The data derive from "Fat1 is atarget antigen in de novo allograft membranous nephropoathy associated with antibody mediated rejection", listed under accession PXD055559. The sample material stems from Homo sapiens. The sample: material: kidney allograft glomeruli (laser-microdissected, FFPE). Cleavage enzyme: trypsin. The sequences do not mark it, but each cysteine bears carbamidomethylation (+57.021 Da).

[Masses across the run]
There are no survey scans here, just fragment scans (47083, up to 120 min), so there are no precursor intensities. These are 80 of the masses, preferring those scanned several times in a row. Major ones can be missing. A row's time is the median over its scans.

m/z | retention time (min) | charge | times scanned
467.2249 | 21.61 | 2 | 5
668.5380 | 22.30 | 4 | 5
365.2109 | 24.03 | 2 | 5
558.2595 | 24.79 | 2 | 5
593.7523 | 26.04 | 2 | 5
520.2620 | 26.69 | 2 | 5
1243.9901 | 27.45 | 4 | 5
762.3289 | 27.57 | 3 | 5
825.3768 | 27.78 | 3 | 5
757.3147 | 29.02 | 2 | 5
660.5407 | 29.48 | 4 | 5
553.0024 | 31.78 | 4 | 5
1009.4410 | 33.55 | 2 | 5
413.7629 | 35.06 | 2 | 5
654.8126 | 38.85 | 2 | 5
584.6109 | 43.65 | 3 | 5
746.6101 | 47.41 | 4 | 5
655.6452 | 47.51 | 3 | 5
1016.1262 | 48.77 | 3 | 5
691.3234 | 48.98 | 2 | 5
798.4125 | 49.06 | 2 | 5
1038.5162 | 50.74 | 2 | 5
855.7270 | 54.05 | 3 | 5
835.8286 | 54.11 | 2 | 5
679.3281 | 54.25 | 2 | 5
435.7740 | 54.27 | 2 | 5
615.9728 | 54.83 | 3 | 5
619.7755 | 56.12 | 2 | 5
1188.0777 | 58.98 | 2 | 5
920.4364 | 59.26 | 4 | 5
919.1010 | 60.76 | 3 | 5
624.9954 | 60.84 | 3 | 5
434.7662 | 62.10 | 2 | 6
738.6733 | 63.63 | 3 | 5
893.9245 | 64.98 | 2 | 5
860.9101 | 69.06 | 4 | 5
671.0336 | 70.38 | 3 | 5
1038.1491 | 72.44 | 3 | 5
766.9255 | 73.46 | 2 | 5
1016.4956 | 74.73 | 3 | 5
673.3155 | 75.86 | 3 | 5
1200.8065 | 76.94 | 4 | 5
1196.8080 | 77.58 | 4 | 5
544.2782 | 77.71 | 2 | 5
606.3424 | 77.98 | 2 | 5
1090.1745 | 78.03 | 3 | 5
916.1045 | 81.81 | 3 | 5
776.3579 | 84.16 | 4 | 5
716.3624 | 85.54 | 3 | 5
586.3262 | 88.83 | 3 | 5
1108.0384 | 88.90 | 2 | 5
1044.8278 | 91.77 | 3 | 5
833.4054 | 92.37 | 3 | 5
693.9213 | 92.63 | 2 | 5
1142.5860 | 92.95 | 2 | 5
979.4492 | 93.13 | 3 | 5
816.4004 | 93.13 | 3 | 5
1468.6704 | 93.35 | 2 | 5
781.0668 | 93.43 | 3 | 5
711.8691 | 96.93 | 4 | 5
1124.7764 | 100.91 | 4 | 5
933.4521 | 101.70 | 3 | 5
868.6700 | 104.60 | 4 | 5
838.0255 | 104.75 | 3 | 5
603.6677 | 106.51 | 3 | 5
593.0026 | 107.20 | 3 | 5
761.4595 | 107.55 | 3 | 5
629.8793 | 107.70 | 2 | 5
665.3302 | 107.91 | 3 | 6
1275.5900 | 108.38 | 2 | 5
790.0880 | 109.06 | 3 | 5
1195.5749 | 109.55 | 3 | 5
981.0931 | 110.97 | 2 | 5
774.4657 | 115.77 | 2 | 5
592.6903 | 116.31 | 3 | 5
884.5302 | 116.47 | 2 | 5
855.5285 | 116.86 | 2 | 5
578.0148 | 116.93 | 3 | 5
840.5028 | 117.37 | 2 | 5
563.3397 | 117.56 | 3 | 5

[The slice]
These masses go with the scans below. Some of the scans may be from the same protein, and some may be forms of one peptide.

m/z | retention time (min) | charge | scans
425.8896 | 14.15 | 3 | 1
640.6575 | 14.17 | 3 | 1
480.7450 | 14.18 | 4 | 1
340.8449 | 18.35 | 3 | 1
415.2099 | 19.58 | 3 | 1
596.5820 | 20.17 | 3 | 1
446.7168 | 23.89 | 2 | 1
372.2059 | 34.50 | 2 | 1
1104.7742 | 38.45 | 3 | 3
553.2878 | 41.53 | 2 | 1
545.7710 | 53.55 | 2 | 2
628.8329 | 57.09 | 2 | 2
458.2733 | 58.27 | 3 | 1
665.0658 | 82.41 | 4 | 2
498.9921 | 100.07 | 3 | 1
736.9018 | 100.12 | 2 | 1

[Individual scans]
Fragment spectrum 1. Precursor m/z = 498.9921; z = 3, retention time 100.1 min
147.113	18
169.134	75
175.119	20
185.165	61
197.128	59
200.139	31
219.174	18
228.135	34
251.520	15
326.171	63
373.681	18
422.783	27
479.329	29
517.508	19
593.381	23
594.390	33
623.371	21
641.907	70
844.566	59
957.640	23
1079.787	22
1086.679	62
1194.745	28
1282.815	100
Sequence: IVPVEITISLLK[Methyl]R
Confidence: 0.80
Annotated peaks: int(VP-CO) (169.134), y1 (175.119), a2 (185.165), int(VP) (197.128), int(PVE) (326.171), y7 2+ (422.783), y8 2+ (479.329), y10 2+ (593.381), y11 2+ (641.907), y7 (844.566), y8 (957.640), y9 (1086.679), y11 (1282.815)

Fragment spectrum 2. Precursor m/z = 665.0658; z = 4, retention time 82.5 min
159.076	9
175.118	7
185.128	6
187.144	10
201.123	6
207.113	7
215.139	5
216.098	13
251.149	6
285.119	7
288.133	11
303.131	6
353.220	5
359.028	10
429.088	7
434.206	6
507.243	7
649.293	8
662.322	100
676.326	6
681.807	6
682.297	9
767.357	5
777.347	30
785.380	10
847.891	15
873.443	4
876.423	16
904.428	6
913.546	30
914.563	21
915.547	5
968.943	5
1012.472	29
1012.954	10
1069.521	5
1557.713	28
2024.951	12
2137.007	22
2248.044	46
Sequence: GTFSQLSELHCDK[Formyl]LHVDPENFR
Confidence: 0.85
Annotated peaks: b2 (159.076), y1 (175.118), int(LS) (201.123), int(SQ) (216.098), int(LH) (251.149), b3-H2O (288.133), y8 2+ (507.243), y5 (662.322), y6 (777.347), y13 2+ (847.891), y7 (876.423), y14 2+ (904.428), y15 2+ (968.943), y16 2+ (1012.472), y12 (1557.713), y17 (2137.007), y18-NH3 (2248.044)

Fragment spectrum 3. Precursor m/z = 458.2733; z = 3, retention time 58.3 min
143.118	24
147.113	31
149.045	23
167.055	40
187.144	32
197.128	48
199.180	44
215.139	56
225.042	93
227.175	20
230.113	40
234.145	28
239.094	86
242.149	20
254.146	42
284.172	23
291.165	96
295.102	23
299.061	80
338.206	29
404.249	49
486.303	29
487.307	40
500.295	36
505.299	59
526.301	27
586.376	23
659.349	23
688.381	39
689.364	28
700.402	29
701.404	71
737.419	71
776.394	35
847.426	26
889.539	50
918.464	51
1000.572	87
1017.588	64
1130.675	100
Sequence: ELIQK[Methyl]ELTIGSK
Confidence: 0.70
Alternative assignments: ELIQKE[Methyl]LTIGSK (0.15)
Same sequence; the site is what is uncertain.
Annotated peaks (first sequence): y1 (147.113), int(LI-CO) (199.180), a2 (215.139), int(LI) (227.175), y2 (234.145), int(IQ) (242.149), y3 (291.165), b3-H2O (338.206), y4 (404.249), y9-H2O 2+ (500.295), y5 (505.299), b6-H2O (737.419), y8 (889.539), y9-NH3 (1000.572), y9 (1017.588), y10 (1130.675)

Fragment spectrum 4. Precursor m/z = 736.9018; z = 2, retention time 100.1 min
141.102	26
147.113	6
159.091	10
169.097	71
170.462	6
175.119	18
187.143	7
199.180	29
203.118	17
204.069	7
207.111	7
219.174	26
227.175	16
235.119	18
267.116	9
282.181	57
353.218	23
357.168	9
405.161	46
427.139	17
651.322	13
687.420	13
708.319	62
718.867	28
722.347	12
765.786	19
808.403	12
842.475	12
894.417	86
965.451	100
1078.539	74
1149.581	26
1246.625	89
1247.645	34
Sequence: LLPALASVPALPSDS plus a sodium ion in place of a proton (+21.982 Da), site not determined
Confidence: 0.90
Annotated peaks: int(PA-CO) (141.102), int(PA) (169.097), a2 (199.180), b2 (227.175), int(LPA) (282.181), int(PALA) (353.218), y4 (427.139), y7 (708.319), y9 (894.417), y10 (965.451), y11 (1078.539), y12 (1149.581), y13 (1246.625)

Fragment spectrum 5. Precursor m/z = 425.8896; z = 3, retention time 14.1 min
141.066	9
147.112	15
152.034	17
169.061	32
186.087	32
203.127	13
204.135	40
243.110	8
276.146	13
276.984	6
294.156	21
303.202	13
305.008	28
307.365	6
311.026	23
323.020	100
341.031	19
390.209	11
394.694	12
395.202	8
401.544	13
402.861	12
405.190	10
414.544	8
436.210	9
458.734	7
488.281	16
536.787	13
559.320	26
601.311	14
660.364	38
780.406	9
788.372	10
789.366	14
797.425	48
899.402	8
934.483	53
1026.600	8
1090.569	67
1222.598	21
Sequence: GQGVHHTAGQVGK
Confidence: 0.99
Annotated peaks: y1 (147.112), b2-NH3 (169.061), b2 (186.087), y2 (204.135), b3 (243.110), int(GVH) (294.156), y3 (303.202), y8-H2O 2+ (390.209), b8 2+ (394.694), y9-H2O 2+ (458.734), y5 (488.281), y11-H2O 2+ (536.787), y6 (559.320), y12-NH3 2+ (601.311), y7 (660.364), y8-NH3 (780.406), b8 (788.372), y8 (797.425), y9 (934.483), y11 (1090.569)

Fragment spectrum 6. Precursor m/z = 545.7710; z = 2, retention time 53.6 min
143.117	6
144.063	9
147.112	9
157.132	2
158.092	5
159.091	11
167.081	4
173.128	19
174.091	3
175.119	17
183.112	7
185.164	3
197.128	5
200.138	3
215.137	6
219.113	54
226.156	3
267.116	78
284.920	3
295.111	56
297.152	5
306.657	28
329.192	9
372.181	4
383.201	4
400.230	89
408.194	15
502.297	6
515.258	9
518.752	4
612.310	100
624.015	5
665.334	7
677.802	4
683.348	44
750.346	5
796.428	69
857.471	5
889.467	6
Sequence: YMLAPDAPGR
Confidence: 0.99
Annotated peaks: y1-NH3 (158.092), y1 (175.119), a2 (267.116), b2 (295.111), y6 2+ (306.657), y3 (329.192), y4-NH3 (383.201), y4 (400.230), b3 (408.194), y5 (515.258), y6 (612.310), y7-H2O (665.334), y7 (683.348), y8 (796.428)

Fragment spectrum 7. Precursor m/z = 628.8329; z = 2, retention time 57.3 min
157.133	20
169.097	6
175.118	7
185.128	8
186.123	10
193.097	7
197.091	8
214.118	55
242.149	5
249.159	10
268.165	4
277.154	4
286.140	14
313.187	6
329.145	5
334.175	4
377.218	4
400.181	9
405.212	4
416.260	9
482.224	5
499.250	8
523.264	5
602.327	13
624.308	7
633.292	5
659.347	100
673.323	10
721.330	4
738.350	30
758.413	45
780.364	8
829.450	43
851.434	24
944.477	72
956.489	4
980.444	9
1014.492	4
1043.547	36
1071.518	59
Sequence: VNVDAVGGEALGR
Confidence: 0.99
Annotated peaks: int(AL-CO) (157.133), y1 (175.118), int(AL) (185.128), a2 (186.123), b2-NH3 (197.091), b2 (214.118), int(ALG) (242.149), int(VDA) (286.140), b3 (313.187), int(NVD) (329.145), int(NVDA) (400.181), y4 (416.260), b5-NH3 (482.224), b5 (499.250), y6 (602.327), y7 (659.347), y8 (758.413), y9 (829.450), y10 (944.477), y11 (1043.547)

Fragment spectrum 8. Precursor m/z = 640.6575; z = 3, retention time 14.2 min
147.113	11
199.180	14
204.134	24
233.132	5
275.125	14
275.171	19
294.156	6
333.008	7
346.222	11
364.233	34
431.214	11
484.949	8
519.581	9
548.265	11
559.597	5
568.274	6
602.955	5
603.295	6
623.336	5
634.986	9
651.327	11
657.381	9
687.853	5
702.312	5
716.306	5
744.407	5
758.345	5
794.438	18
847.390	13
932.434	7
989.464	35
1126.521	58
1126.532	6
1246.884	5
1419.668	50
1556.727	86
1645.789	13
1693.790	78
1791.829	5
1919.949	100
Sequence: LIHHGVHHGANQAGSEAGK
Confidence: 0.99
Annotated peaks: y1 (147.113), a2 (199.180), y2 (204.134), int(HH) (275.125), y3 (275.171), int(HGV) (294.156), b3-H2O (346.222), b3 (364.233), int(HHGV) (431.214), y16 3+ (519.581), y6 (548.265), parent-NH3 3+ (634.986), b12 2+ (651.327), b6 (657.381), b7 (794.438), y17 2+ (847.390), y10 (932.434), y11 (989.464), y12 (1126.521), y15 (1419.668), y16 (1556.727), b16 (1645.789), y17 (1693.790), parent (1919.949)

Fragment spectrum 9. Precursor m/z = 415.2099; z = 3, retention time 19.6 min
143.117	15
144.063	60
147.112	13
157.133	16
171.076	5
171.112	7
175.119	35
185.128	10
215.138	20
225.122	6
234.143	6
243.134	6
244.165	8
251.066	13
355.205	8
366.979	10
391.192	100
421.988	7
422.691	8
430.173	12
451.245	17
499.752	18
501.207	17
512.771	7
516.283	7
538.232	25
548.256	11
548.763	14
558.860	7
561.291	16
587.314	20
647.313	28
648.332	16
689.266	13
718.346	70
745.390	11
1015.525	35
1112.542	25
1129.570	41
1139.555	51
Sequence: NNNRPSGISER
Confidence: 0.99
Annotated peaks: y1 (175.119), y3 (391.192), y8 2+ (451.245), y9-NH3 2+ (499.752), y5 (561.291), y6 (648.332), y7 (745.390), y9 (1015.525), y10-NH3 (1112.542), y10 (1129.570)

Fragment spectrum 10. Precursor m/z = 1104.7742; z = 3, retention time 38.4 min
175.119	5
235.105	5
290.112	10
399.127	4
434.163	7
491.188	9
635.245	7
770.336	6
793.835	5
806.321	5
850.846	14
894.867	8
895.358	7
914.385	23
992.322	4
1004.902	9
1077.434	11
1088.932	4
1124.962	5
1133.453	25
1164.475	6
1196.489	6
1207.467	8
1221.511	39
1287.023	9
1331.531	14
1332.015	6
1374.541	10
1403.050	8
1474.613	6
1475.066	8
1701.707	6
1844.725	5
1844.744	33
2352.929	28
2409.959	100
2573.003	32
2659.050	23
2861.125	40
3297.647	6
Sequence: GSYGSGGSSYGSGGGSYGSGGGGGGHGSYGSGSSSGGYR
Confidence: 0.90
Annotated peaks: y1 (175.119), b3-H2O (290.112), b5-H2O (434.163), b6-H2O (491.188), b8-H2O (635.245), y8 (770.336), y18 2+ (793.835), y20 2+ (850.846), y10 (914.385), y11 (1077.434), y27-NH3 2+ (1124.962), y27 2+ (1133.453), y12 (1164.475), y29-H2O 2+ (1196.489), y13 (1221.511), y30 2+ (1287.023), y35 2+ (1474.613), y22 (1844.744), y28 (2352.929), y29 (2409.959), y30 (2573.003), b35 (2861.125)

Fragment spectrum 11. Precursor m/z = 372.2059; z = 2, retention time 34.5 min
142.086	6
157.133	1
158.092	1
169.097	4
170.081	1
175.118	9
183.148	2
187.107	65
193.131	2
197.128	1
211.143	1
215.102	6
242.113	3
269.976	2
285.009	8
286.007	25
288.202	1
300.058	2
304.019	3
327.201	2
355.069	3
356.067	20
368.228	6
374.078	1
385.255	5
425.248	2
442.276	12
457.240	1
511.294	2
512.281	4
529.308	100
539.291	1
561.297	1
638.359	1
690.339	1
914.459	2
Sequence: DVSGPLR
Confidence: 0.98
Annotated peaks: y1-NH3 (158.092), y1 (175.118), int(PL-CO) (183.148), a2 (187.107), int(PL) (211.143), b2 (215.102), int(SGP) (242.113), y2 (288.202), y3-NH3 (368.228), y3 (385.255), y4-NH3 (425.248), y4 (442.276), y5-H2O (511.294), y5-NH3 (512.281), y5 (529.308)

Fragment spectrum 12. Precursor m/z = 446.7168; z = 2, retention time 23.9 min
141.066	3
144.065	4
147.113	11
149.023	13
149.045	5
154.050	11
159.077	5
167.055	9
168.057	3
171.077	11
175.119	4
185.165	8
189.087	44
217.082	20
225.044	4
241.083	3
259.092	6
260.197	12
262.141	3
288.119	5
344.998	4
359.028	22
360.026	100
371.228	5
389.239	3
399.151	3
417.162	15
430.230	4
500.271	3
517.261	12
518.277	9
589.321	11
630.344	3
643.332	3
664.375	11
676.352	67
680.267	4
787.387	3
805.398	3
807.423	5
Sequence: SESAEELK
Confidence: 0.99
Annotated peaks: int(SA-H2O) (141.066), y1 (147.113), int(SA) (159.077), a2 (189.087), b2 (217.082), int(EE-H2O) (241.083), int(EE) (259.092), y2 (260.197), int(ESA) (288.119), y3-H2O (371.228), y3 (389.239), int(ESAE) (417.162), y4-H2O (500.271), y5 (589.321), y6 (676.352), y7-H2O (787.387), y7 (805.398)

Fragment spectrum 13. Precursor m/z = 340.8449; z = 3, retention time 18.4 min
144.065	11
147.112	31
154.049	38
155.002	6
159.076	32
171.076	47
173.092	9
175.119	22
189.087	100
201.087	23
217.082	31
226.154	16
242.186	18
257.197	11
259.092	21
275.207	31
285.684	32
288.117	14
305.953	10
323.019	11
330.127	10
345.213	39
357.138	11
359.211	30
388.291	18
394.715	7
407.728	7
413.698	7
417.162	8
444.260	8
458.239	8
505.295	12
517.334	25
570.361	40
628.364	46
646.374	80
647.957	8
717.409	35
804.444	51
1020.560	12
Relative to scan 12, the neutral mass is about 128.09 Da heavier. Recurring here: scan 12's b2 and y1. Shifted by that mass: that scan's y2 to 388.291 (y3 here), y3 to 517.334 (y4 here), y5 to 717.409 (y6 here), y6 to 804.444 (y7 here).
Sequence: SESAEELKK
Confidence: 0.99
Annotated peaks: y1 (147.112), int(SA) (159.076), int(AE-CO) (173.092), a2 (189.087), int(AE) (201.087), b2 (217.082), int(LK) (242.186), y2-H2O (257.197), int(EE) (259.092), y2 (275.207), int(ESA) (288.117), int(AEE) (330.127), b4-H2O (357.138), y6 2+ (359.211), y3 (388.291), int(ESAE) (417.162), y8-H2O 2+ (458.239), y4 (517.334), y5-H2O (628.364), y5 (646.374), y6 (717.409), y7 (804.444)

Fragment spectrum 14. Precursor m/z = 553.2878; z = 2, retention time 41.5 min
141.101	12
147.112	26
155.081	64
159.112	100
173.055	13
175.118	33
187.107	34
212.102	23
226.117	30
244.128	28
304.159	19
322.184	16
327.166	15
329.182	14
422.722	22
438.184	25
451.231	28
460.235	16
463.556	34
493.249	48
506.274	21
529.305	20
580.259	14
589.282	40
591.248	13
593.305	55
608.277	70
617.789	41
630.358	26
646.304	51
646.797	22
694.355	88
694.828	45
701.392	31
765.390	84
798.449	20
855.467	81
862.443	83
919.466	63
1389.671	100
Sequence: SVGPATSLM[Oxidation]AR
Confidence: 0.99
Annotated peaks: int(GP) (155.081), a2 (159.112), y1 (175.118), b2 (187.107), b3-H2O (226.117), b3 (244.128), int(GPAT) (327.166), y8-H2O 2+ (422.722), y9-H2O 2+ (451.231), y9 2+ (460.235), y4 (506.274), y5-CH4SO (529.305), y5 (593.305), y6-CH4SO (630.358), y6 (694.355), y7-CH4SO (701.392), y7 (765.390), y8-CH4SO (798.449), y9-CH4SO (855.467), y8 (862.443), y9 (919.466)

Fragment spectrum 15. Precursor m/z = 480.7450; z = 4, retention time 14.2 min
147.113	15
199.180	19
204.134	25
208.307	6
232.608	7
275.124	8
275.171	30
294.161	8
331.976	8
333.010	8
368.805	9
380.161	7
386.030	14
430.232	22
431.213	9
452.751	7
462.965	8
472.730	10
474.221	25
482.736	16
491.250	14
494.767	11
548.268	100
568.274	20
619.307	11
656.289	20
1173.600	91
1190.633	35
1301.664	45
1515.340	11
The same neutral mass as scan 8, in a different charge state and at about the same time. Shared peaks include that scan's y1, y2, y3 and y6.
Sequence: LIHHGVHHGANQAGSEAGK
Confidence: 0.99
Annotated peaks: y1 (147.113), a2 (199.180), y2 (204.134), int(HH) (275.124), y3 (275.171), y9 2+ (431.213), y5-NH3 (474.221), y5 (491.250), b9 2+ (494.767), y6 (548.268), y7 (619.307), b11 (1173.600), b12 (1301.664)

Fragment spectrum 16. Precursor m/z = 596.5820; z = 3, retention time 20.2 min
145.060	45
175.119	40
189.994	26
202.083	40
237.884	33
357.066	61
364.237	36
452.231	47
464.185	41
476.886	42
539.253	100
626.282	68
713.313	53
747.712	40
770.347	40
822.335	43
Sequence: SGGGGGGHGSYGSGSSSGGYR
Confidence: 0.90
Annotated peaks: b2 (145.060), y1 (175.119), b3 (202.083), y4 (452.231), y5 (539.253), y6 (626.282), y7 (713.313), y8 (770.347), y19 2+ (822.335)

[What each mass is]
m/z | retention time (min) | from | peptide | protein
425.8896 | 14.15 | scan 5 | GQGVHHTAGQVGK | SBSN
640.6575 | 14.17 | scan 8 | LIHHGVHHGANQAGSEAGK | SBSN
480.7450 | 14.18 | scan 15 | LIHHGVHHGANQAGSEAGK | SBSN
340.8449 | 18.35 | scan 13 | SESAEELKK | APOL2
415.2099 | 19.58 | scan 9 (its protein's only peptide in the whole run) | NNNRPSGISER | IGLV10-54 (rests on one peptide)
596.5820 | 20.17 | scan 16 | SGGGGGGHGSYGSGSSSGGYR | KRT1 (or a close relative), a contaminant
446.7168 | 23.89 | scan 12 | SESAEELK | APOL2
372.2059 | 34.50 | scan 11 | DVSGPLR | NHERF2
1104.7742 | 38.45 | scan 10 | GSYGSGGSSYGSGGGSYGSGGGGGGHGSYGSGSSSGGYR | KRT1 (or a close relative), a contaminant
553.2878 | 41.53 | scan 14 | SVGPATSLM[Oxidation]AR | COL7A1
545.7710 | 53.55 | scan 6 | YMLAPDAPGR | COL7A1
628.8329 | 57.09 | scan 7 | VNVDAVGGEALGR | HBD (or a close relative)
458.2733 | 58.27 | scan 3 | ELIQK[Methyl]ELTIGSK (site uncertain) | S100A6
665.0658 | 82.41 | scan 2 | GTFSQLSELHCDK[Formyl]LHVDPENFR | HBD (or a close relative)
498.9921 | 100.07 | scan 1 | IVPVEITISLLK[Methyl]R (uncertain) | CMPK1, if the peptide is right
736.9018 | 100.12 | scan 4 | LLPALASVPALPSDS plus a sodium ion in place of a proton (+21.982 Da), site not determined | ACY1

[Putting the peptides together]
- Scans 2 and 7: 2 peptides of Hemoglobin subunit delta (HBD, P02042). These scans cover residues 19-31 and 84-105 of its 147 residues.
- Scans 5, 8 and 15: 2 peptides of Suprabasin (SBSN, Q6UWP8). These scans cover residues 133-151 and 279-291 of its 590 residues.
- Scans 6 and 14: 2 peptides of Collagen alpha-1(VII) chain (COL7A1, Q02388). These scans cover residues 402-412 and 1144-1153 of its 2944 residues.
- Scans 10 and 16: 2 peptides of Keratin, type II cytoskeletal 1 (KRT1, P04264), a common contaminant. These scans cover residues 550-588 of its 644 residues.
- Scans 12 and 13: 2 peptides of Apolipoprotein L2 (APOL2, Q9BQE5). These scans cover residues 304-312 of its 337 residues.